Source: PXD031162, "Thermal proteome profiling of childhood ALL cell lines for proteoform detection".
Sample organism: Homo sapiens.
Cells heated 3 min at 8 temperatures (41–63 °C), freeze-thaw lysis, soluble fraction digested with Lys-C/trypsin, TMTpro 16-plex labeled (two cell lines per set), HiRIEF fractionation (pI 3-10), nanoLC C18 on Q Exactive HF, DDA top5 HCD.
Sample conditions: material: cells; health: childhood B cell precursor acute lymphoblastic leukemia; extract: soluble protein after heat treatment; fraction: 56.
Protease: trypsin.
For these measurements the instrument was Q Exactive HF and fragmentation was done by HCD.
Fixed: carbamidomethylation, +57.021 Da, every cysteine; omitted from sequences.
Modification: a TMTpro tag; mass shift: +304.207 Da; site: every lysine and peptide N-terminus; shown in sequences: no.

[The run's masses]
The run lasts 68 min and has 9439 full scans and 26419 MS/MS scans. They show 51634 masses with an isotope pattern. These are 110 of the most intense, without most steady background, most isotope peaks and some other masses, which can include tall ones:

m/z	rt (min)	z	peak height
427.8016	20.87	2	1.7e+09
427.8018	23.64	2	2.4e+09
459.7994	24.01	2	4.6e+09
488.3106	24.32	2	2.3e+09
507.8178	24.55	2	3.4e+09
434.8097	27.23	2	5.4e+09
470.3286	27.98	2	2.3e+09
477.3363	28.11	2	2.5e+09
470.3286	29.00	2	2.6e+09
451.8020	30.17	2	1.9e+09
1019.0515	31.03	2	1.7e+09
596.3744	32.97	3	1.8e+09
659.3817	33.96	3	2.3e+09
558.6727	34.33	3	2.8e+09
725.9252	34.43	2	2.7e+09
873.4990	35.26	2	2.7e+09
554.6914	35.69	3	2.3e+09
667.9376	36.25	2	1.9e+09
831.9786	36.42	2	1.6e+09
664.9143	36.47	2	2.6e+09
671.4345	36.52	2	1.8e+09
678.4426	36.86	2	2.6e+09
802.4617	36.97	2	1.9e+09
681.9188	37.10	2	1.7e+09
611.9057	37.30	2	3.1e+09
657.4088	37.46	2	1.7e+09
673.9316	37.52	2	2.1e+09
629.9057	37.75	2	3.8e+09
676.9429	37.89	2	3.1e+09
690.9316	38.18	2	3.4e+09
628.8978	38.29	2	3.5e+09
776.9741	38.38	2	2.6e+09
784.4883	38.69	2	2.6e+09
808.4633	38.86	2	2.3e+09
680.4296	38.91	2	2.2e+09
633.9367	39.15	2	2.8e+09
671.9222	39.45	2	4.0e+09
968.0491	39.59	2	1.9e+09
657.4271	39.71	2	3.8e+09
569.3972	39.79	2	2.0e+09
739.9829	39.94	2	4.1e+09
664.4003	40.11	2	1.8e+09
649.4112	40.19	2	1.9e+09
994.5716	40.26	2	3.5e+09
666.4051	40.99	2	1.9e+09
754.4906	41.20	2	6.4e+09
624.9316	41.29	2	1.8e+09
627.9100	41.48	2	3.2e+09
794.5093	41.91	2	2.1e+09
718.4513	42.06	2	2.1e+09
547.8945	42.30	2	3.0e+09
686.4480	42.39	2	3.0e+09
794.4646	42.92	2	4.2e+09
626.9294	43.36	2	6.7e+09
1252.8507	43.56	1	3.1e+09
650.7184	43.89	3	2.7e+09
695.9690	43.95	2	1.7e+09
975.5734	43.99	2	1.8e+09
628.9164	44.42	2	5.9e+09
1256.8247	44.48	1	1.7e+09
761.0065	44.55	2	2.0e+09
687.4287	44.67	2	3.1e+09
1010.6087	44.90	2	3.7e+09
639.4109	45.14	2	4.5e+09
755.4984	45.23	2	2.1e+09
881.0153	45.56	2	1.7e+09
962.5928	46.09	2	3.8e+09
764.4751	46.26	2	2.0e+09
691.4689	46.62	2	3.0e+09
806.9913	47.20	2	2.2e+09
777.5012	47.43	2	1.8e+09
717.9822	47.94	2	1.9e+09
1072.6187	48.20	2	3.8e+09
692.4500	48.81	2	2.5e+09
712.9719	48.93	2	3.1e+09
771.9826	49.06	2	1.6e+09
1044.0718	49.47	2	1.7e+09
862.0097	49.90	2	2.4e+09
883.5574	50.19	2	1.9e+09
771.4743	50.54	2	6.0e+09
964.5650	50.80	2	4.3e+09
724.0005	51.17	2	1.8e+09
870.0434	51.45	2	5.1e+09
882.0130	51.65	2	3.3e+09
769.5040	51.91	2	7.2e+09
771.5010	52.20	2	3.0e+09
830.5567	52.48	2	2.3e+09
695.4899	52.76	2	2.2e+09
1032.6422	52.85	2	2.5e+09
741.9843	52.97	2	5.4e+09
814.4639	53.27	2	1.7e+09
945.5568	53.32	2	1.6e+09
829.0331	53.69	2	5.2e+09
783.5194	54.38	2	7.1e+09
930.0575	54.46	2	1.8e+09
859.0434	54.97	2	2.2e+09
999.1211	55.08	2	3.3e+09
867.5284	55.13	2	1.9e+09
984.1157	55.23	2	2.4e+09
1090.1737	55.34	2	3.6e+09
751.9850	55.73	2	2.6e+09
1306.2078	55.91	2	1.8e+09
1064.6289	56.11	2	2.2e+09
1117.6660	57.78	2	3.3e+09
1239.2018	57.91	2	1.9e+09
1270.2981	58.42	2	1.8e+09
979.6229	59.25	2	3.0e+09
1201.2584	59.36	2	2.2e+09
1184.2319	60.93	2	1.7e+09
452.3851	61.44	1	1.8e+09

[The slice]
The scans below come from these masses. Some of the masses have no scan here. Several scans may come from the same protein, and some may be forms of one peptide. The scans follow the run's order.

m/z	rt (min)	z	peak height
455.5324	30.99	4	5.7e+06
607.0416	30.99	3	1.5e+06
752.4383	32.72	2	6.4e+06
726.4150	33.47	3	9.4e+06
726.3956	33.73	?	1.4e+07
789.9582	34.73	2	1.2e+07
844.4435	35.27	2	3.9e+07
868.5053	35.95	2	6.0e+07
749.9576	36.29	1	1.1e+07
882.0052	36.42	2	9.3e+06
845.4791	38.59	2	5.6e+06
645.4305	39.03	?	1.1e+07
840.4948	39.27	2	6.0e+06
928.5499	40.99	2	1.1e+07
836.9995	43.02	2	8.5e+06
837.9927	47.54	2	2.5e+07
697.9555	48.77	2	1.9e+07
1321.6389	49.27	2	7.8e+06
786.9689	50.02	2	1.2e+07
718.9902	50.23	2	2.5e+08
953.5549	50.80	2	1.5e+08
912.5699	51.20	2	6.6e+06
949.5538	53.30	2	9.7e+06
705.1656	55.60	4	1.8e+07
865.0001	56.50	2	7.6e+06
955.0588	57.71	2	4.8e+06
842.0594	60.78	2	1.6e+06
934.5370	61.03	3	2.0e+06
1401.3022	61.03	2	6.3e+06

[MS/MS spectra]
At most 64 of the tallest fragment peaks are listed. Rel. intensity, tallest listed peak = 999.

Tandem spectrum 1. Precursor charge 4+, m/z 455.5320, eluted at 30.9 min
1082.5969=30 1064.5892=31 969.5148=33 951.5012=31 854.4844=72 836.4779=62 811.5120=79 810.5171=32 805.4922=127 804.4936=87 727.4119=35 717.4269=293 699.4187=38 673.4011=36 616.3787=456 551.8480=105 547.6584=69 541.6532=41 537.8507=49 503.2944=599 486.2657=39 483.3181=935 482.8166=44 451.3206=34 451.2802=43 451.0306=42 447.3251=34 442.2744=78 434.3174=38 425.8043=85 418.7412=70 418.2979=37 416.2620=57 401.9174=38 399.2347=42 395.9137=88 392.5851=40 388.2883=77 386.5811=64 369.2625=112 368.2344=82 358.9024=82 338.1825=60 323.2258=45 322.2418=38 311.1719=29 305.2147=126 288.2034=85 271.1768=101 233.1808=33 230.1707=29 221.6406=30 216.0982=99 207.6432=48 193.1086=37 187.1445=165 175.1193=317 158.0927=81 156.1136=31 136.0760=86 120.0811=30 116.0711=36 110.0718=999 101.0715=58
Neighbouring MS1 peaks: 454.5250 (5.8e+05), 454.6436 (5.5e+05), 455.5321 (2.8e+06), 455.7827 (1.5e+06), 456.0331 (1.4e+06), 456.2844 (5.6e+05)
Fragment annotation: y1 = 175.12 | y2 = 288.20 | y3 = 416.26 | y4 = 503.29 | y5 = 616.38 | y6 = 717.43 | y7 = 854.48 | y8 = 969.51 | y9 = 1082.60 | b1++ = 369.26 | b2++ = 425.80 | b3++ = 483.32 | b4++ = 551.85 | b4+++ = 368.23 | b5+++ = 401.92 | y1-NH3 = 158.09 | y2-NH3 = 271.18 | y3-NH3 = 399.23 | y4-NH3 = 486.27 | y6-H2O = 699.42 | y7-H2O = 836.48 | y7-H2O++ = 418.74 | y8-H2O = 951.50 | y9-H2O = 1064.59 | p-H2O++++ = 451.03 | p-NH3++++ = 451.28 | int SQ = 216.10 | immonium Q = 101.07 | immonium H = 110.07 | intact tag = 305.21
Peptide call: KLDHTLSQIR
How sure: high
Protein: Protein NPAT (NPAT, Q14207)

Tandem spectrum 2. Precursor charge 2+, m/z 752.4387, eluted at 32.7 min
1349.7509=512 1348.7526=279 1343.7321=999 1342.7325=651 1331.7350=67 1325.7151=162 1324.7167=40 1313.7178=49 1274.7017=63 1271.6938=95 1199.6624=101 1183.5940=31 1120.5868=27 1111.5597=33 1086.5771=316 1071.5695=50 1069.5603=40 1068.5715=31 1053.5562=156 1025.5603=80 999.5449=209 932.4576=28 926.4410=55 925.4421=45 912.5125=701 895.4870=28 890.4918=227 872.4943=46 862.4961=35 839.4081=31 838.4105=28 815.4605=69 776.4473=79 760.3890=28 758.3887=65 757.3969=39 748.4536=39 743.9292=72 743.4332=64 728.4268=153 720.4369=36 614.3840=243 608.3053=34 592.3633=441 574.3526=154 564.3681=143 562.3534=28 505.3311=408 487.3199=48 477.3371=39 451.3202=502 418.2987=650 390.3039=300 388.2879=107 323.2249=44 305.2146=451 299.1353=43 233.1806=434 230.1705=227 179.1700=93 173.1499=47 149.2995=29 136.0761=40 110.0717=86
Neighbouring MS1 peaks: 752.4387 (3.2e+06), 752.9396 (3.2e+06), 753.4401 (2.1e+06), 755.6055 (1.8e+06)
Fragment annotation: y1 = 451.32 | y2 = 614.38 | y3 = 728.43 | y4 = 815.46 | y5 = 912.51 | y6 = 999.54 | y7 = 1086.58 | b1 = 418.30 | b2 = 505.33 | b3 = 592.36 | b5 = 776.45 | b6 = 890.49 | b7 = 1053.56 | y5-NH3 = 895.49 | y7-H2O = 1068.57 | b2-H2O = 487.32 | b3-H2O = 574.35 | a1 = 390.30 | a2 = 477.34 | a3 = 564.37 | a5 = 748.45 | a6 = 862.50 | a7 = 1025.56 | p-H2O++ = 743.43 | p-NH3++ = 743.93 | int PSN = 299.14 | immonium Y = 136.08 | intact tag = 305.21
Peptide call: LSSPSNYK
How sure: high
Protein: Interferon-induced protein with tetratricopeptide repeats 5 (IFIT5, Q13325)

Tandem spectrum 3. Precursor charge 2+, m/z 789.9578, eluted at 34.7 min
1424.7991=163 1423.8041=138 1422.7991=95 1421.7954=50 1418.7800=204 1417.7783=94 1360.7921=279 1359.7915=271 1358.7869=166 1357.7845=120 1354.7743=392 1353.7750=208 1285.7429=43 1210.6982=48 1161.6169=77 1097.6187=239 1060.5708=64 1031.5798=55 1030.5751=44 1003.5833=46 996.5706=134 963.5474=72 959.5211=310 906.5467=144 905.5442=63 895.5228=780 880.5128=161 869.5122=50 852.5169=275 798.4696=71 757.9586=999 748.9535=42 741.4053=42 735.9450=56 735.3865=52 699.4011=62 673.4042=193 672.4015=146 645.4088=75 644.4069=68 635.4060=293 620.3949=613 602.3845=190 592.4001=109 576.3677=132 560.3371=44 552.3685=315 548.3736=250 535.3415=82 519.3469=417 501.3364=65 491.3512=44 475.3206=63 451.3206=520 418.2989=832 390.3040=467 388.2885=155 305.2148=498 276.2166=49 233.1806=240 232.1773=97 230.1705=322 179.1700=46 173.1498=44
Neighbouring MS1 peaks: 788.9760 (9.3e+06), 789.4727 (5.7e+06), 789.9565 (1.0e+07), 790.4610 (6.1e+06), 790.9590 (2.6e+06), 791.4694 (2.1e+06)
Fragment annotation: y1 = 451.32 | y2 = 552.37 | y3 = 699.40 | y5 = 959.52 | y6 = 1060.57 | y7 = 1161.62 | b1 = 418.30 | b2 = 519.35 | b3 = 620.39 | b5 = 880.51 | y2-NH3 = 535.34 | y3-CH4SO = 635.41 | y4-CH4SO = 798.47 | y5-CH4SO = 895.52 | y6-CH4SO = 996.57 | y7-CH4SO = 1097.62 | b2-H2O = 501.34 | b3-H2O = 602.38 | b6-CH4SO = 963.55 | a1 = 390.30 | a2 = 491.35 | a3 = 592.40 | a5 = 852.52 | p-CH4SO++ = 757.96 | intact tag = 305.21
Peptide call: ITTPYM[Oxidation]TK
How sure: high
Protein: DNA-directed RNA polymerases I, II, and III subunit RPABC2 (POLR2F, P61218)

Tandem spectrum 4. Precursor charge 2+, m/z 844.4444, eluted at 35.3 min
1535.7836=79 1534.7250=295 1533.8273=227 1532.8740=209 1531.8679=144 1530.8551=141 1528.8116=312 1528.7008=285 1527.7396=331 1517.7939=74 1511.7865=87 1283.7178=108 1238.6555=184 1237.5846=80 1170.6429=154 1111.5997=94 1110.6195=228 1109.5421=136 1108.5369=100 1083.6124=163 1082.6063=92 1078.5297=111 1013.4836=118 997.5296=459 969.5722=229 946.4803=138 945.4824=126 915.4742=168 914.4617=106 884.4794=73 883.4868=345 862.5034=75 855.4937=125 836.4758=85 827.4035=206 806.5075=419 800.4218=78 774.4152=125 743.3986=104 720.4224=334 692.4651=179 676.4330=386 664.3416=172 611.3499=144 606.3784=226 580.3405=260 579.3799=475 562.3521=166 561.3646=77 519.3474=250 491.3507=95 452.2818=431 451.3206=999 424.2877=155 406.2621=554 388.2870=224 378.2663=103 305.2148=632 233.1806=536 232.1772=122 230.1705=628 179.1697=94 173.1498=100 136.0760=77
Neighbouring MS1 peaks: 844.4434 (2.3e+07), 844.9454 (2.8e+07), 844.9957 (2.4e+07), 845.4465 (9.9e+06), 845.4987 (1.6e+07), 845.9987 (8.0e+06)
Fragment annotation: y1 = 451.32 | y2 = 611.35 | y3 = 774.42 | y5 = 945.48 | y6 = 1108.54 | b1 = 452.28 | b2 = 580.34 | b3 = 743.40 | b4 = 800.42 | b5 = 914.46 | b7 = 1237.58 | a1 = 424.29 | immonium Y = 136.08 | intact tag = 305.21 | y5 isotope = 946.48 | y6 isotope = 1109.54
Peptide call: FQYGNYCK
How sure: high
Protein: 7SK snRNA methylphosphate capping enzyme (MEPCE, Q7L2J0)

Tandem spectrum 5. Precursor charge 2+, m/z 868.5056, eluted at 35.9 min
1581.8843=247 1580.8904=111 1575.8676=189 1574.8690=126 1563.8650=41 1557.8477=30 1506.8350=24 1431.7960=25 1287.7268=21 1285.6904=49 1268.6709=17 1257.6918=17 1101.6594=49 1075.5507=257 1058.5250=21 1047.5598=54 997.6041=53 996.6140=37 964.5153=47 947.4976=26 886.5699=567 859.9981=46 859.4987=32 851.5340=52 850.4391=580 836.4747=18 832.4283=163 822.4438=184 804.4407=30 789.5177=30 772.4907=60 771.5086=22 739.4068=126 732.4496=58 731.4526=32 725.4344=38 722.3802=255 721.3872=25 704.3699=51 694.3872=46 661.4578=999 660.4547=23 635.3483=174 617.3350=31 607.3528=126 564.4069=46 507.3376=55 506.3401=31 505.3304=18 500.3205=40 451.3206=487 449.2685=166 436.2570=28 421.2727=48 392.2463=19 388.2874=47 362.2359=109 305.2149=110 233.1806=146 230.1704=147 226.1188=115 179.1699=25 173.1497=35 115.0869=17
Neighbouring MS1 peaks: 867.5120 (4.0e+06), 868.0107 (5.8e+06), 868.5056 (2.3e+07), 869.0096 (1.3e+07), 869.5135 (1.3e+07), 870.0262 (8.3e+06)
Fragment annotation: y1 = 451.32 | y2 = 564.41 | y3 = 661.46 | y4 = 789.52 | y5 = 886.57 | y7 = 1101.66 | b1 = 362.24 | b2 = 449.27 | b3 = 635.35 | b4 = 722.38 | b5 = 850.44 | b6 = 947.50 | b7 = 1075.55 | b9 = 1285.69 | y4-H2O = 771.51 | y4-NH3 = 772.49 | y6-NH3 = 997.60 | b3-H2O = 617.34 | b4-H2O = 704.37 | b5-H2O = 832.43 | b7-NH3 = 1058.53 | b9-NH3 = 1268.67 | a2 = 421.27 | a3 = 607.35 | a4 = 694.39 | a5 = 822.44 | a7 = 1047.56 | a9 = 1257.69 | p-H2O++ = 859.50 | p-NH3++ = 860.00 | int QP = 226.12 | int PQPL = 436.26 | intact tag = 305.21
Peptide call: GSWSQPQPLK
How sure: high
Protein: RAS protein activator like-3 (RASAL3, Q86YV0)

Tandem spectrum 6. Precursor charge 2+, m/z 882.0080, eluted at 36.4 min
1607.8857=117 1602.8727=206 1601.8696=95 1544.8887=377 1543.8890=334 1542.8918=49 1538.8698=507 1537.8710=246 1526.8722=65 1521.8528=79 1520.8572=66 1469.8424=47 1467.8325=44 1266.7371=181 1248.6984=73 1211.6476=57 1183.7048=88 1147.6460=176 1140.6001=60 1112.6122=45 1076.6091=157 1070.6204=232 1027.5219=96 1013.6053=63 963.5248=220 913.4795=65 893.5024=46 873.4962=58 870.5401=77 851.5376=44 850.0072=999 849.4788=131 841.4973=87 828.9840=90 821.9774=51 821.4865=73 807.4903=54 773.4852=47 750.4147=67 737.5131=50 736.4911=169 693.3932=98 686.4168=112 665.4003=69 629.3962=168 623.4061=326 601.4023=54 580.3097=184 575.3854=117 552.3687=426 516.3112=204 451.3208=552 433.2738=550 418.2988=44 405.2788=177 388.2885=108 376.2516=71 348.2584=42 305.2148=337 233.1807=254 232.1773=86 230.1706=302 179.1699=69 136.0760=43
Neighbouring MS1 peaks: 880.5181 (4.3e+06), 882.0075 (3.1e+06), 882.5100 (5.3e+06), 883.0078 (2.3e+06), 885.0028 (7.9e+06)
Fragment annotation: y1 = 451.32 | y2 = 552.37 | y3 = 623.41 | y4 = 736.49 | y6 = 1013.61 | y7 = 1070.62 | y8 = 1183.70 | b1 = 433.27 | b2 = 580.31 | b3 = 693.39 | b4 = 750.41 | b5 = 913.48 | b6 = 1027.52 | b7 = 1140.60 | b8 = 1211.65 | y9-CH4SO = 1266.74 | b2-CH4SO = 516.31 | b3-CH4SO = 629.40 | b4-CH4SO = 686.42 | b5-CH4SO = 849.48 | b6-CH4SO = 963.52 | b7-CH4SO = 1076.61 | b8-CH4SO = 1147.65 | b9-CH4SO = 1248.70 | a1 = 405.28 | a3 = 665.40 | a7 = 1112.61 | p-CH4SO++ = 850.01 | p-NH3++ = 873.50 | immonium Y = 136.08 | intact tag = 305.21
Peptide call: QM[Oxidation]IGYNLATK
How sure: high
Protein: Succinate--CoA ligase [GDP-forming] subunit beta, mitochondrial (SUCLG2, Q96I99)

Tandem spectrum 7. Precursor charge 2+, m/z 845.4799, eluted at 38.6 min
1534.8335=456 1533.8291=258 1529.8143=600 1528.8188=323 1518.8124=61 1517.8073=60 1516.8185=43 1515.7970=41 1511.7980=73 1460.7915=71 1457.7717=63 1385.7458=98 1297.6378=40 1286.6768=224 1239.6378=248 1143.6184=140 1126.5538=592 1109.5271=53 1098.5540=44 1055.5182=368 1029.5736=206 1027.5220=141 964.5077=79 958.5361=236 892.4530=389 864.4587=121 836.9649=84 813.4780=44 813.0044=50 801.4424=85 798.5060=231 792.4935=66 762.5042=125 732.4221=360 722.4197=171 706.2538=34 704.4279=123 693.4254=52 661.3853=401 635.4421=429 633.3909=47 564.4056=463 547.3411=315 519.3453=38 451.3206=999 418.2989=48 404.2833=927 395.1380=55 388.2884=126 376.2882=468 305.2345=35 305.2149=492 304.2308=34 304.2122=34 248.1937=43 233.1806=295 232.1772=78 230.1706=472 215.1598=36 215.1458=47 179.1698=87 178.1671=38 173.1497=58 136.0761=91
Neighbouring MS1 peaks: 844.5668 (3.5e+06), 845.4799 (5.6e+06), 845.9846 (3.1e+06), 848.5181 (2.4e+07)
Fragment annotation: y1 = 451.32 | y2 = 564.41 | y3 = 635.44 | y4 = 798.51 | y5 = 958.54 | y6 = 1029.57 | y7 = 1143.62 | y8 = 1286.68 | b1 = 404.28 | b2 = 547.34 | b3 = 661.39 | b4 = 732.42 | b5 = 892.45 | b6 = 1055.52 | b7 = 1126.55 | b8 = 1239.64 | b7-NH3 = 1109.53 | a1 = 376.29 | a2 = 519.35 | a3 = 633.39 | a4 = 704.43 | a5 = 864.46 | a6 = 1027.52 | a7 = 1098.55 | p-NH3++ = 836.96 | int ACY = 395.14 | immonium Y = 136.08 | intact tag = 305.21
Peptide call: VE[Methyl]NACYALK
How sure: fairly high
Protein: Translin-associated protein X (TSNAX, Q99598)

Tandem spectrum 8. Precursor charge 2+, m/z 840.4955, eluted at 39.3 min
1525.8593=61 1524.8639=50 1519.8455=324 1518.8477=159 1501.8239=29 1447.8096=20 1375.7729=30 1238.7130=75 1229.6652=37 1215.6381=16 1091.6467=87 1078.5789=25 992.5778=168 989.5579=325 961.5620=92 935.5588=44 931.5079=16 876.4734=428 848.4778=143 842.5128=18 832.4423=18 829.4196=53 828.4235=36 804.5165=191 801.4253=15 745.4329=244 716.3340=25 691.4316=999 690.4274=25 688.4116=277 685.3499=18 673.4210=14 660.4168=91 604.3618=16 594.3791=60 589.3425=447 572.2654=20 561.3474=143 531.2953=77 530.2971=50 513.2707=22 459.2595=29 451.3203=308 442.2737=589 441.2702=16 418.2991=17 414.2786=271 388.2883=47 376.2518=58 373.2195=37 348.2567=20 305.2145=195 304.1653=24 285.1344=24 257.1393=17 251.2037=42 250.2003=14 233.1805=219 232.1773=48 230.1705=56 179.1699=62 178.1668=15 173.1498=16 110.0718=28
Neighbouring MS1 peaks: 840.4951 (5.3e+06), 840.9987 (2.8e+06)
Fragment annotation: y1 = 451.32 | y2 = 594.38 | y3 = 691.43 | y4 = 804.52 | y5 = 935.56 | y6 = 992.58 | y7 = 1091.65 | y8 = 1238.71 | b1 = 442.27 | b2 = 589.34 | b3 = 688.41 | b4 = 745.43 | b4++ = 373.22 | b5 = 876.47 | b6 = 989.56 | b8 = 1229.67 | y3-H2O = 673.42 | a1 = 414.28 | a2 = 561.35 | a3 = 660.42 | a5 = 848.48 | a6 = 961.56 | int FVG = 304.17 | immonium H = 110.07 | intact tag = 305.21
Peptide call: HFVGMLPE[Methyl]K
How sure: fairly high
Protein: Destrin (DSTN, P60981)

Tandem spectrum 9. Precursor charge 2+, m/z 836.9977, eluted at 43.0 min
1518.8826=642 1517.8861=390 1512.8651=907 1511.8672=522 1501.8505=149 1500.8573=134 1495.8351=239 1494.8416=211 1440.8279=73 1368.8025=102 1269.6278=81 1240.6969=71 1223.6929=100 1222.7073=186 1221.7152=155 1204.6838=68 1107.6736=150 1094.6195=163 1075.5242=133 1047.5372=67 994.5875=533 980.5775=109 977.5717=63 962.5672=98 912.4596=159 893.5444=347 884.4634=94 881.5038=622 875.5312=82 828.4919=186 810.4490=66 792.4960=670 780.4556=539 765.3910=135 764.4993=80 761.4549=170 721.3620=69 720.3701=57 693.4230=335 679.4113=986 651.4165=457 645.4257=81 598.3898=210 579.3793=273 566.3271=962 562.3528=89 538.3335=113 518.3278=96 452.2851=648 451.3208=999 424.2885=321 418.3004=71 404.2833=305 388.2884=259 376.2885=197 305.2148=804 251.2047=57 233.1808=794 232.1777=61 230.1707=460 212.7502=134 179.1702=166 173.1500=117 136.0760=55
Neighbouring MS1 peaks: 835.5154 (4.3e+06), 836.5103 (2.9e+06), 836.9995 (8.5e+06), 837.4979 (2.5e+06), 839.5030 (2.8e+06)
Fragment annotation: y1 = 451.32 | y2 = 579.38 | y3 = 693.42 | y4 = 780.46 | y5 = 881.50 | y6 = 994.59 | y7 = 1107.67 | y8 = 1221.72 | b1 = 452.29 | b2 = 566.33 | b3 = 679.41 | b4 = 792.50 | b5 = 893.54 | b6 = 980.58 | b7 = 1094.62 | y2-NH3 = 562.35 | b5-H2O = 875.53 | b6-H2O = 962.57 | a1 = 424.29 | a2 = 538.33 | a3 = 651.42 | a4 = 764.50 | p-NH3++ = 828.49 | intact tag = 305.21
Peptide call: FNILTSNQK
How sure: high
Protein: Signal transducer and activator of transcription 2 (STAT2, P52630)
Likely also present: VNCSFYFK, charge 2, m/z 836.96; its peaks: b2 = 518.33 | y2 = 598.39 | y3 = 761.45 | b4 = 765.39 | b5 = 912.46 | b6 = 1075.52 | y7 = 1269.63

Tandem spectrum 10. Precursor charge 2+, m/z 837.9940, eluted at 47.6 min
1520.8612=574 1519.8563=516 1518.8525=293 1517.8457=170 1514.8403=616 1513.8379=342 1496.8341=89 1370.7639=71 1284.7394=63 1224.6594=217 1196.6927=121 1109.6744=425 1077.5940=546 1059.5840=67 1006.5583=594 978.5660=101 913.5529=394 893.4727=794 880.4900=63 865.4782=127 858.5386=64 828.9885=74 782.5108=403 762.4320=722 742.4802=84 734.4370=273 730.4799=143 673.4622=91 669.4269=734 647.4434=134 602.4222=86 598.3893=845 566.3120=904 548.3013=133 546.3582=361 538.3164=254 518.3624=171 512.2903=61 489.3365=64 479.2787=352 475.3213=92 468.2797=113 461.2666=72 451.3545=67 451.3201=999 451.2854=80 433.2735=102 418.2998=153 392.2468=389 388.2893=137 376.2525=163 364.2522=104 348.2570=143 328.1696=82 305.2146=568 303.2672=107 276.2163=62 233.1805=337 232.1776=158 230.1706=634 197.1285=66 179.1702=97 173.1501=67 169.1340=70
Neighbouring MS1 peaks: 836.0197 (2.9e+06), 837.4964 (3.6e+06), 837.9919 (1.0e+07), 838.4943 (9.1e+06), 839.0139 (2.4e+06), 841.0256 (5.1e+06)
Fragment annotation: y1 = 451.32 | y2 = 598.39 | y3 = 669.43 | y4 = 782.51 | y5 = 913.55 | y7 = 1109.67 | b1 = 392.25 | b2 = 479.28 | b3 = 566.31 | b5 = 762.43 | b6 = 893.47 | b7 = 1006.56 | b8 = 1077.59 | b9 = 1224.66 | b2-H2O = 461.27 | b3-H2O = 548.30 | b8-H2O = 1059.58 | a1 = 364.25 | a2 = 451.29 | a3 = 538.32 | a5 = 734.44 | a6 = 865.48 | a7 = 978.57 | p-H2O++ = 828.99 | int PV-CO = 169.13 | int PV = 197.13 | int PVM = 328.17 | int PVMLA = 512.29 | intact tag = 305.21
Peptide call: SSSPVMLAFK
How sure: high
Protein: Translin-associated protein X (TSNAX, Q99598)

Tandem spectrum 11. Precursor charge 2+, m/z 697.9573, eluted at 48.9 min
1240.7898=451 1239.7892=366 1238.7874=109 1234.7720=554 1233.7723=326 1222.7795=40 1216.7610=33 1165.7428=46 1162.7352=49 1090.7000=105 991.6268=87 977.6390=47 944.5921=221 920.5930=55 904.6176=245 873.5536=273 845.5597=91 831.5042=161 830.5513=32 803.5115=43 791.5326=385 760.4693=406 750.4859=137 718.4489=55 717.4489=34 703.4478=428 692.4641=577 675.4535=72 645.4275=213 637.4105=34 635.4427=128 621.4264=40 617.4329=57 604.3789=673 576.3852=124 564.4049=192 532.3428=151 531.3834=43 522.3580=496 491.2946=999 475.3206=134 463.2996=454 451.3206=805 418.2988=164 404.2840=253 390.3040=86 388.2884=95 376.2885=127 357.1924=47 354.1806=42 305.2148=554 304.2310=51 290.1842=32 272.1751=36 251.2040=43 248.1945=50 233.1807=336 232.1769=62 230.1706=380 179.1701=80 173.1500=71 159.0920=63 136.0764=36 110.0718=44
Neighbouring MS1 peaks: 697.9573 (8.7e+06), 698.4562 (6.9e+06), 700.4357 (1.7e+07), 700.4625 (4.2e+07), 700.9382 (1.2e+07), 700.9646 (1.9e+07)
Fragment annotation: y1 = 451.32 | y2 = 522.36 | y3 = 635.44 | y4 = 692.46 | y5 = 791.53 | y6 = 904.62 | b1 = 491.29 | b2 = 604.38 | b3 = 703.45 | b4 = 760.47 | b5 = 873.55 | b6 = 944.59 | y3-H2O = 617.43 | a1 = 463.30 | a2 = 576.39 | a3 = 675.45 | a5 = 845.56 | immonium W = 159.09 | intact tag = 305.21
Peptide call: WIVGIAK
How sure: high
Protein: Mitogen-activated protein kinase kinase kinase 20 (MAP3K20, Q9NYL2)

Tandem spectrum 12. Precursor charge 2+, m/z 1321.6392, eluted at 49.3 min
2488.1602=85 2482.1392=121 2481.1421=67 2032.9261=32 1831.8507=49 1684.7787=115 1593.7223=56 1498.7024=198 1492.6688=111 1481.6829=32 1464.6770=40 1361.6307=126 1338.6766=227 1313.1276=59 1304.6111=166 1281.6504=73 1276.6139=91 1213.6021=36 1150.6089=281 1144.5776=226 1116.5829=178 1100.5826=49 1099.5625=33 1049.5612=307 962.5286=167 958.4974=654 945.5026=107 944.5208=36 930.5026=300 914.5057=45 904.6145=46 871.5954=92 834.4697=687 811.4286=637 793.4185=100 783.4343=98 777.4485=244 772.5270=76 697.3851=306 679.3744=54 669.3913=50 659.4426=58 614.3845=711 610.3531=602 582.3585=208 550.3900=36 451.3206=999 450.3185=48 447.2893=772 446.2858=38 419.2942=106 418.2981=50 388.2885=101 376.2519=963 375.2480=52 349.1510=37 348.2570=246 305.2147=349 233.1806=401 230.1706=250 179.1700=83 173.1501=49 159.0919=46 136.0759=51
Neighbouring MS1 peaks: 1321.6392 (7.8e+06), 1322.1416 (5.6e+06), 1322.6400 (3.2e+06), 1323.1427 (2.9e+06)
Fragment annotation: y1 = 451.32 | y2 = 614.38 | y3 = 777.45 | y4 = 834.47 | y5 = 962.53 | y6 = 1049.56 | y7 = 1150.61 | y8 = 1281.65 | y9 = 1338.68 | y10 = 1498.70 | y11 = 1684.78 | y12 = 1831.85 | y14 = 2032.93 | b1 = 376.25 | b2 = 447.29 | b3 = 610.35 | b4 = 697.39 | b5 = 811.43 | b6 = 958.50 | b7 = 1144.58 | b8 = 1304.61 | b9 = 1361.63 | b10 = 1492.67 | b11 = 1593.72 | y5-NH3 = 945.50 | y10-NH3 = 1481.68 | b4-H2O = 679.37 | b5-H2O = 793.42 | a1 = 348.26 | a2 = 419.29 | a3 = 582.36 | a4 = 669.39 | a5 = 783.43 | a6 = 930.50 | a7 = 1116.58 | a8 = 1276.61 | a10 = 1464.68 | p-NH3++ = 1313.13 | int SNF = 349.15 | immonium Y = 136.08 | immonium W = 159.09 | intact tag = 305.21
Peptide call: AAYSNFWCGMTSQGYYK
How sure: high
Protein: Procollagen galactosyltransferase 1 (COLGALT1, Q8NBJ5)

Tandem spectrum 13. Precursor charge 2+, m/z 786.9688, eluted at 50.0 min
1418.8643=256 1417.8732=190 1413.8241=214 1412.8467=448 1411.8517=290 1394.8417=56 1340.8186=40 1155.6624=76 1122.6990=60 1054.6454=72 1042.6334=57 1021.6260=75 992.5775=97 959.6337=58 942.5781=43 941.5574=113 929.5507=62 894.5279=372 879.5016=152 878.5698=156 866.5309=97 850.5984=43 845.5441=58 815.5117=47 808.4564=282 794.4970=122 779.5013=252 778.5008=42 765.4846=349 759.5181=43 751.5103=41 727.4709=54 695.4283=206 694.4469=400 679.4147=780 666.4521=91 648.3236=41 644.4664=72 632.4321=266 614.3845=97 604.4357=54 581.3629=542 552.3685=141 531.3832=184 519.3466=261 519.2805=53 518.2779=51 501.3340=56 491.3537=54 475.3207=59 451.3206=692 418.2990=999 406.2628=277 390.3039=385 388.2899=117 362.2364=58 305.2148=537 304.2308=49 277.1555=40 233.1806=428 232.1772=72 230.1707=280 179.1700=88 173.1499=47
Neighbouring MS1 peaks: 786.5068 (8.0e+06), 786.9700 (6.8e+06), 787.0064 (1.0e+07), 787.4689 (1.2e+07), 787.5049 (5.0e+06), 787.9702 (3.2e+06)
Fragment annotation: nothing assigned
Peptide call: unidentified

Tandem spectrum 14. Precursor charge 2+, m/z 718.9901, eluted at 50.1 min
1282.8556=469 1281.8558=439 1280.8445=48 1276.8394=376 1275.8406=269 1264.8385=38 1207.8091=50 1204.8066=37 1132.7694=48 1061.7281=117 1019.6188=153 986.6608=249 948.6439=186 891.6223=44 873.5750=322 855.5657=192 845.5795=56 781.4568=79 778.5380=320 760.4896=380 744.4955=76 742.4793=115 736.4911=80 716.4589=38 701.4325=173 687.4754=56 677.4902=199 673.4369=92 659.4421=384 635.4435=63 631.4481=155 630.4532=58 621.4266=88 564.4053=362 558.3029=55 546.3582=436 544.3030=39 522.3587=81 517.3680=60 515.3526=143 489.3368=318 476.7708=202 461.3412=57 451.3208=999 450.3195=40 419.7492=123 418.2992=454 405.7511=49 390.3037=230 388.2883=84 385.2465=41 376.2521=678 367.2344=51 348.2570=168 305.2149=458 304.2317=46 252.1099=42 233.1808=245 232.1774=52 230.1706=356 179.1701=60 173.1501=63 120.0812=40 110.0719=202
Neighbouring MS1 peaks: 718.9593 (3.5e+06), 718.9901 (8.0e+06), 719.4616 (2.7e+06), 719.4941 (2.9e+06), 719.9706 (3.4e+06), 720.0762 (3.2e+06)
Fragment annotation: y1 = 451.32 | y2 = 564.41 | y3 = 677.49 | y4 = 778.54 | y5 = 891.62 | y6 = 948.64 | y7 = 1061.73 | b1 = 376.25 | b2 = 489.34 | b3 = 546.36 | b4 = 659.44 | b5 = 760.49 | b6 = 873.58 | b7 = 986.66 | y7-H2O++ = 522.36 | b5-H2O = 742.48 | b6-H2O = 855.57 | a1 = 348.26 | a2 = 461.34 | a4 = 631.45 | a6 = 845.58 | int LGIT = 385.25 | intact tag = 305.21
Peptide call: ALGITLIK
How sure: high
Protein: Glycerol-3-phosphate dehydrogenase 1-like protein (GPD1L, Q8N335)

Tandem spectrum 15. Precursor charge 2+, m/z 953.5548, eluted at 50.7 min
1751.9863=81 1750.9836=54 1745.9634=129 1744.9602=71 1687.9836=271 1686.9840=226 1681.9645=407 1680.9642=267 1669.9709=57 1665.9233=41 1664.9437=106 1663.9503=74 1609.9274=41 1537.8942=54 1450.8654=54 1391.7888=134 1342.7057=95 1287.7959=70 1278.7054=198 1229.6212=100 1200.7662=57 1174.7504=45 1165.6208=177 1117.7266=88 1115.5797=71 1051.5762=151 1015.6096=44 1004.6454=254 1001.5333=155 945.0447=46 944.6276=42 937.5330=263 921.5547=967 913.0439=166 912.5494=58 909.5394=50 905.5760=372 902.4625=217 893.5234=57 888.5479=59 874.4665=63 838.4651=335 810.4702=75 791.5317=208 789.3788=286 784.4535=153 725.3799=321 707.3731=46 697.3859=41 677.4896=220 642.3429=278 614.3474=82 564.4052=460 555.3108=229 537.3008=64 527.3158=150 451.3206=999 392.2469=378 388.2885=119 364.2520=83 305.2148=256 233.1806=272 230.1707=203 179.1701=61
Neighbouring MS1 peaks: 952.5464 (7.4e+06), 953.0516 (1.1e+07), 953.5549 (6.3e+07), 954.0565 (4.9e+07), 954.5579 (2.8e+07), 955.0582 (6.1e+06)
Fragment annotation: y1 = 451.32 | y2 = 564.41 | y3 = 677.49 | y4 = 791.53 | y5 = 905.58 | y6 = 1004.65 | y7 = 1117.73 | b1 = 392.25 | b2 = 555.31 | b3 = 642.34 | b4 = 789.38 | b5 = 902.46 | b6 = 1001.53 | b7 = 1115.58 | b8 = 1229.62 | b9 = 1342.71 | y5-NH3 = 888.55 | y8-CH4SO = 1200.77 | y9-CH4SO = 1287.80 | y10-CH4SO = 1450.87 | b2-H2O = 537.30 | b4-CH4SO = 725.38 | b5-CH4SO = 838.47 | b6-CH4SO = 937.53 | b7-CH4SO = 1051.58 | b8-CH4SO = 1165.62 | b9-CH4SO = 1278.71 | b10-CH4SO = 1391.79 | a1 = 364.25 | a2 = 527.32 | a3 = 614.35 | a5 = 874.47 | p-CH4SO++ = 921.55 | p-NH3++ = 945.04 | intact tag = 305.21
Peptide call: SYSM[Oxidation]IVNNLLK
How sure: high
Protein: Calcyclin-binding protein (CACYBP, Q9HB71)

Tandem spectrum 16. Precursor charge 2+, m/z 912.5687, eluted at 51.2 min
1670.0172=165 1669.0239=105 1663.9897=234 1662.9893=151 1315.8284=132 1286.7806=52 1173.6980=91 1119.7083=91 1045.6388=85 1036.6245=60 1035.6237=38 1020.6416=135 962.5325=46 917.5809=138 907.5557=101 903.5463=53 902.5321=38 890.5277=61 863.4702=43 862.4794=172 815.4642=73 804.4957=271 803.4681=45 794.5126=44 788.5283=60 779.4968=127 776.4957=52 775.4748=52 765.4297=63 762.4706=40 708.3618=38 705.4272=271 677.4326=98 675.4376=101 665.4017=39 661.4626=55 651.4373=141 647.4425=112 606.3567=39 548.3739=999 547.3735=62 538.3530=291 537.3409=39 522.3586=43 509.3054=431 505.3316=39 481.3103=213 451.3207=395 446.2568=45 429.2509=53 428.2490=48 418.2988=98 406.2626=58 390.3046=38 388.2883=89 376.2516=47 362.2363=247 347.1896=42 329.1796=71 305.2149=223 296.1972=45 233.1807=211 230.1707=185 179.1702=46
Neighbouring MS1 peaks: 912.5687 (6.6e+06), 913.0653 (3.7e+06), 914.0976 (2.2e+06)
Fragment annotation: y1 = 451.32 | y2 = 538.35 | y3 = 651.44 | y4 = 779.50 | y5 = 907.56 | y6 = 1020.64 | y7 = 1119.71 | y9 = 1315.83 | b1 = 362.24 | b2 = 509.31 | b3 = 606.36 | b4 = 705.43 | b5 = 804.50 | b6 = 917.58 | b7 = 1045.64 | b8 = 1173.70 | b9 = 1286.78 | y4-NH3 = 762.47 | y5-NH3 = 890.53 | a2 = 481.31 | a4 = 677.43 | a5 = 776.50 | int PVV = 296.20 | int PVVLQ = 537.34 | int PVVLQQ = 665.40 | intact tag = 305.21
Peptide call: GFPVVLQQISK
How sure: high
Protein: Zinc finger FYVE domain-containing protein 26 (ZFYVE26, Q68DK2)

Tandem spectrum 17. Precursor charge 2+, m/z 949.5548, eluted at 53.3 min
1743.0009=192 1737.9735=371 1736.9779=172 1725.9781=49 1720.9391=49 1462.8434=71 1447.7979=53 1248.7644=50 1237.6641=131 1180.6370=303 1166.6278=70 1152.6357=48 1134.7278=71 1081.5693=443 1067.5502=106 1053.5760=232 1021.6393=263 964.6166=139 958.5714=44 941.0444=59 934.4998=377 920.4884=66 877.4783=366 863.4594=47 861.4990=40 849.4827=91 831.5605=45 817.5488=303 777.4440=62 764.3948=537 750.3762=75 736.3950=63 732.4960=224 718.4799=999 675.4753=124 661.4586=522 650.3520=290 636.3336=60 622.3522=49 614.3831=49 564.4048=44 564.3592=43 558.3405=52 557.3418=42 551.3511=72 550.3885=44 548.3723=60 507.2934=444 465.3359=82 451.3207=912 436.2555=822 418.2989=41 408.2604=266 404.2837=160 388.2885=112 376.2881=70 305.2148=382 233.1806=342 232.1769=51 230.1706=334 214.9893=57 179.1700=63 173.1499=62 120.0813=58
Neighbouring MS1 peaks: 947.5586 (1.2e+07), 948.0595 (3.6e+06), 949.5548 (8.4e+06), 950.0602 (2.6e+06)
Fragment annotation: y1 = 451.32 | y2 = 564.40 | y3 = 661.46 | y4 = 718.48 | y5 = 817.55 | y6 = 964.62 | y7 = 1021.64 | y8 = 1134.73 | y9 = 1248.76 | b1 = 436.26 | b2 = 507.29 | b3 = 650.35 | b4 = 764.39 | b5 = 877.48 | b6 = 934.50 | b7 = 1081.57 | b8 = 1180.64 | b9 = 1237.66 | b11 = 1447.80 | a1 = 408.26 | a3 = 622.35 | a4 = 736.40 | a5 = 849.48 | a7 = 1053.58 | a8 = 1152.64 | p-NH3++ = 941.04 | immonium F = 120.08 | intact tag = 305.21
Peptide call: MAE[Methyl]NLGFVGPLK
How sure: fairly high
Protein: Succinate--CoA ligase [GDP-forming] subunit beta, mitochondrial (SUCLG2, Q96I99)

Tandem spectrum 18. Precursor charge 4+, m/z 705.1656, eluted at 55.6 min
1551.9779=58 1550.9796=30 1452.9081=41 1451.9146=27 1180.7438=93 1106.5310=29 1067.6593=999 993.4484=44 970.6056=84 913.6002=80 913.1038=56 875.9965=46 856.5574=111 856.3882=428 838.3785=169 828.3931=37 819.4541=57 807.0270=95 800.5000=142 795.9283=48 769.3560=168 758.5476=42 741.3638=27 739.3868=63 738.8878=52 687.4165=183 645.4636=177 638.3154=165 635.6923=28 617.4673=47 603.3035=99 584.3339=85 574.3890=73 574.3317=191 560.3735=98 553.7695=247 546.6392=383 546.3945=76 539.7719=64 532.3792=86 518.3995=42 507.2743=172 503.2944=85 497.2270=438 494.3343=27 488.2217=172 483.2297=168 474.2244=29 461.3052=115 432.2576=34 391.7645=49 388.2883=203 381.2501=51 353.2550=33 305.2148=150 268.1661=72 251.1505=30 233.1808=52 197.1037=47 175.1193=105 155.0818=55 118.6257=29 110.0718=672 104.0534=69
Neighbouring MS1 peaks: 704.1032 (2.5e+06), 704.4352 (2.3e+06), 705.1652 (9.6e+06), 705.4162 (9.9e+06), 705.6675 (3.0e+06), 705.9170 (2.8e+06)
Fragment annotation: y1 = 175.12 | y4 = 432.26 | y5 = 503.29 | y6 = 574.33 | y7 = 687.42 | y8 = 800.50 | y10 = 970.61 | y11 = 1067.66 | y12 = 1180.74 | y13++ = 807.03 | y14++ = 856.56 | y15++ = 913.10 | b2 = 507.27 | b3 = 638.32 | b4 = 769.36 | b5 = 856.39 | b6 = 993.45 | b6++ = 497.23 | b7 = 1106.53 | b7++ = 553.77 | b8++ = 603.30 | b9++ = 819.45 | b9+++ = 546.64 | b10++ = 876.00 | b10+++ = 584.33 | b12+++ = 635.69 | b5-H2O = 838.38 | b6-H2O++ = 488.22 | a4 = 741.36 | a5 = 828.39 | int PG = 155.08 | int HL = 251.15 | int IPG = 268.17 | int IPGI = 381.25 | int PGIII = 494.33 | int KI-CO = 518.40 | int VK = 532.38 | int KI = 546.39 | int LVK = 645.46 | int LVKI = 758.55 | immonium M = 104.05 | immonium H = 110.07 | intact tag = 305.21 | y15++ isotope = 913.60
Peptide call: SDMMSHLVKIPGIIIAASAVR
How sure: high
Protein: DNA replication licensing factor MCM5 (MCM5, P33992)

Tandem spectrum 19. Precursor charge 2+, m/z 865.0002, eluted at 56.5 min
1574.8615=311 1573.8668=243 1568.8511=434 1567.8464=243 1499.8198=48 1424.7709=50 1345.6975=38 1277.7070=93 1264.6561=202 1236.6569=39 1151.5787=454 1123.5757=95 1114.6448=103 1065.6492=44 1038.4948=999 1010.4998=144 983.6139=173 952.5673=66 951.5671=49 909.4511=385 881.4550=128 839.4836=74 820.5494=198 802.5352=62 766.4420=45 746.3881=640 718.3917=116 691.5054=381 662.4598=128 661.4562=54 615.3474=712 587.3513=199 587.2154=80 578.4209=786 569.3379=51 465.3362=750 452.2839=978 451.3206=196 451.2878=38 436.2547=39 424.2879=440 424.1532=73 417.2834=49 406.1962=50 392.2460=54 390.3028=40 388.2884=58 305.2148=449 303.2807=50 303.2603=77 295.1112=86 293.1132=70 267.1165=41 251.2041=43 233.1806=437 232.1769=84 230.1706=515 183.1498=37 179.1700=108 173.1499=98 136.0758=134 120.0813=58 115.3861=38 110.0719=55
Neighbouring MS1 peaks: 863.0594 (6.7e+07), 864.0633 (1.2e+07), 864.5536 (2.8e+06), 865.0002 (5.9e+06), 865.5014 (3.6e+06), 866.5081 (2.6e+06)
Fragment annotation: nothing assigned
Peptide call: no reliable match

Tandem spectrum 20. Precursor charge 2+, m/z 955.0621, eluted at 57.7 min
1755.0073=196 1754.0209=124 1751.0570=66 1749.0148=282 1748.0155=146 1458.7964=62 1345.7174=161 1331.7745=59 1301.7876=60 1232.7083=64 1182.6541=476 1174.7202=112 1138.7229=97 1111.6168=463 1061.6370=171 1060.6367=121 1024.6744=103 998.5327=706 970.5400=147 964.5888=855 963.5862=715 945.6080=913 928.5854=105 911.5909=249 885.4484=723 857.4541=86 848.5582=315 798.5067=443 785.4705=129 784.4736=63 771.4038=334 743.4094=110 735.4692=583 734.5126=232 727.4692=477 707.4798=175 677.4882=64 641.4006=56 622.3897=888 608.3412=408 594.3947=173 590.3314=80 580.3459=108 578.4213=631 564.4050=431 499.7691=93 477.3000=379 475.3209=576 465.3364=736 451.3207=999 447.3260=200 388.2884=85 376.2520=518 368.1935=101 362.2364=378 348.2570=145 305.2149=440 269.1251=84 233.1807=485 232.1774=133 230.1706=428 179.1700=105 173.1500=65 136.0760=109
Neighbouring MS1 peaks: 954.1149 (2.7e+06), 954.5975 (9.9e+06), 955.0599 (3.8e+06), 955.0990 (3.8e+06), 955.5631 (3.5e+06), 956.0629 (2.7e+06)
Fragment annotation: y1 = 451.32 | y2 = 564.41 | y3 = 727.47 | y4 = 798.51 | y5 = 911.59 | y6 = 1024.67 | y7 = 1138.72 | y8 = 1301.79 | b1 = 376.25 | b2 = 477.30 | b3 = 608.34 | b4 = 771.40 | b5 = 885.45 | b6 = 998.53 | b7 = 1111.62 | b8 = 1182.65 | b9 = 1345.72 | b10 = 1458.80 | b3-H2O = 590.33 | a1 = 348.26 | a3 = 580.35 | a4 = 743.41 | a5 = 857.45 | a6 = 970.54 | immonium Y = 136.08 | intact tag = 305.21
Peptide call: ATMYNLLAYIK
How sure: high
Protein: Interferon-induced protein with tetratricopeptide repeats 3 (IFIT3, O14879)

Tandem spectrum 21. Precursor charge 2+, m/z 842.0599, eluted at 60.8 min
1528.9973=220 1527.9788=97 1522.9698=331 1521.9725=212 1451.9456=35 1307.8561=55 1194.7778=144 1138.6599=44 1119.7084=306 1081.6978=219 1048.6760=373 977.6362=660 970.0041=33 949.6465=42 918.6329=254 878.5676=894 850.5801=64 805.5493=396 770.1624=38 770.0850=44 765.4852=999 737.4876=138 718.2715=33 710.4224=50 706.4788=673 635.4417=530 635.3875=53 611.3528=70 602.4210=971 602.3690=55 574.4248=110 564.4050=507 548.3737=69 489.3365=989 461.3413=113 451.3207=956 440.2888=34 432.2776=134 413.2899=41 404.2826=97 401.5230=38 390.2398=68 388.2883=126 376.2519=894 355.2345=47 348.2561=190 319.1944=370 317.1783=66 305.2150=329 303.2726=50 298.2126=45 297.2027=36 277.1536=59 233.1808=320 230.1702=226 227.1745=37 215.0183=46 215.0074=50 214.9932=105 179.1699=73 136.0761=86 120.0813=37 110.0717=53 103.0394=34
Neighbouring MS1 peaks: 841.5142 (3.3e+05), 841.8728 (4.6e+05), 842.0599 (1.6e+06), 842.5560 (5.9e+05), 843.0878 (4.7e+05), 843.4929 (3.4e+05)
Fragment annotation: y1 = 451.32 | y2 = 564.41 | y3 = 635.44 | y4 = 706.48 | y5 = 805.55 | y6 = 918.63 | y7 = 1081.70 | y8 = 1194.78 | y9 = 1307.86 | b1 = 376.25 | b2 = 489.34 | b3 = 602.42 | b4 = 765.49 | b5 = 878.57 | b6 = 977.64 | b7 = 1048.68 | b8 = 1119.71 | a1 = 348.26 | a2 = 461.34 | a3 = 574.42 | a4 = 737.49 | a6 = 949.65 | int LL = 227.17 | int LY = 277.15 | int LVAA = 355.23 | int LLY = 390.24 | immonium Y = 136.08 | intact tag = 305.22
Peptide call: ALLYLVAALK
How sure: high
Protein: Fanconi anemia group G protein (FANCG, O15287)

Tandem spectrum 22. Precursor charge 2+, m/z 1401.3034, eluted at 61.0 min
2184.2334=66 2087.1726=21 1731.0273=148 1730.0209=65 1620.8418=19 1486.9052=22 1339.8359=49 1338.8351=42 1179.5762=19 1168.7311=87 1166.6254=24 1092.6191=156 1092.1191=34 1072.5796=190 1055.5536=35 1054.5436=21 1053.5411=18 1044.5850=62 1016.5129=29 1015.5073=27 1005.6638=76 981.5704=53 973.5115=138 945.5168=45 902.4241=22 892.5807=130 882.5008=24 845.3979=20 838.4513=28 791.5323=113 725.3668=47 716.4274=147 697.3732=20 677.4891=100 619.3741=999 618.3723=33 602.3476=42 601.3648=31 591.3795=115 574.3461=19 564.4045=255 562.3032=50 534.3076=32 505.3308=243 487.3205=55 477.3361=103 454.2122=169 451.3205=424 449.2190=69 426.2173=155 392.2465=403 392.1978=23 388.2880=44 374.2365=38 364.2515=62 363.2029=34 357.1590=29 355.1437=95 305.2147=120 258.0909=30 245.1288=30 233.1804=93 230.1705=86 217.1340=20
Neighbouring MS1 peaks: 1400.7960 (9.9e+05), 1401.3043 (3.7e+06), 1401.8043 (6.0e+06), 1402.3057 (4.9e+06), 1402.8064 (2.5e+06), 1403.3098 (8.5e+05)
Fragment annotation: y1 = 451.32 | y2 = 564.40 | y3 = 677.49 | y4 = 791.53 | y5 = 892.58 | y6 = 1005.66 | y7 = 1168.73 | y9 = 1338.84 | y12 = 1730.02 | y16++ = 1092.12 | b1 = 392.25 | b2 = 505.33 | b3 = 619.37 | b4 = 716.43 | b6 = 973.51 | b7 = 1072.58 | b2-H2O = 487.32 | b3-H2O = 601.36 | b3-NH3 = 602.35 | b7-NH3 = 1055.55 | a1 = 364.25 | a2 = 477.34 | a3 = 591.38 | a6 = 945.52 | a7 = 1044.59 | int PF-CO = 217.13 | int PF = 245.13 | int PC = 258.09 | int PPC = 355.14 | int PCV = 357.16 | int PFF = 392.20 | int PFFG = 449.22 | int PPCV = 454.21 | int PFFGI = 562.30 | int PFFGIY = 725.37 | intact tag = 305.21 | y9 isotope = 1339.84
Peptide call: SINPPCVPFFGIYLTNILK
How sure: high
Protein: Son of sevenless homolog 1 (SOS1, Q07889) (or a close relative)

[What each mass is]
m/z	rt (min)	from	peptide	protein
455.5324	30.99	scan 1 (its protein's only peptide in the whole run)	KLDHTLSQIR	NPAT (rests on one peptide)
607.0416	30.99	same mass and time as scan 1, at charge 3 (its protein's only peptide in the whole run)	KLDHTLSQIR	NPAT (rests on one peptide)
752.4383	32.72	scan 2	LSSPSNYK	IFIT5
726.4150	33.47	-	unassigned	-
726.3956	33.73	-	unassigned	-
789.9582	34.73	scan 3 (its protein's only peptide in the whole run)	ITTPYM[Oxidation]TK	POLR2F (rests on one peptide)
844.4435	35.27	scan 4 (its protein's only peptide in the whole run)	FQYGNYCK	MEPCE (rests on one peptide)
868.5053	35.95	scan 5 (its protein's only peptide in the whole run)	GSWSQPQPLK	RASAL3 (rests on one peptide)
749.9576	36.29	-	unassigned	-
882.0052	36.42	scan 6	QM[Oxidation]IGYNLATK	SUCLG2
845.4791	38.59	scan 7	VE[Methyl]NACYALK	TSNAX
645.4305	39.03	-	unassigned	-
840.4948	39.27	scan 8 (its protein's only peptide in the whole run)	HFVGMLPE[Methyl]K	DSTN (rests on one peptide)
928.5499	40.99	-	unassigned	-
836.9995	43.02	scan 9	FNILTSNQK	STAT2
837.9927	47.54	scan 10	SSSPVMLAFK	TSNAX
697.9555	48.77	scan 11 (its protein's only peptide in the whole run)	WIVGIAK	MAP3K20 (rests on one peptide)
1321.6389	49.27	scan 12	AAYSNFWCGMTSQGYYK	COLGALT1
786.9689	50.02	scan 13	unassigned	-
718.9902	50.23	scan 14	ALGITLIK	GPD1L
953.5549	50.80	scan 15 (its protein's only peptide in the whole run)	SYSM[Oxidation]IVNNLLK	CACYBP (rests on one peptide)
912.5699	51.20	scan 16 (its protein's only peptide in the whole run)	GFPVVLQQISK	ZFYVE26 (rests on one peptide)
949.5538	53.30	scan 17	MAE[Methyl]NLGFVGPLK	SUCLG2
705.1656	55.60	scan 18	SDMMSHLVKIPGIIIAASAVR	MCM5
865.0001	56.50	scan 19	unassigned	-
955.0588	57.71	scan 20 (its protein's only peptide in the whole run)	ATMYNLLAYIK	IFIT3 (rests on one peptide)
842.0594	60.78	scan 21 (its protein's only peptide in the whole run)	ALLYLVAALK	FANCG (rests on one peptide)
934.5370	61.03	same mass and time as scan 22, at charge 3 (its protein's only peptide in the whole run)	SINPPCVPFFGIYLTNILK	SOS1 (or a close relative) (rests on one peptide)
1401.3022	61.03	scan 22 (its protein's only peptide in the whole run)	SINPPCVPFFGIYLTNILK	SOS1 (or a close relative) (rests on one peptide)

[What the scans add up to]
- Scans 6 and 17: 2 peptides of Succinate--CoA ligase [GDP-forming] subunit beta, mitochondrial (SUCLG2, Q96I99). These scans cover residues 119-128 and 207-218 of its 432 residues.
- Scans 7 and 10: 2 peptides of Translin-associated protein X (TSNAX, Q99598). These scans cover residues 31-40 and 253-261 of its 290 residues.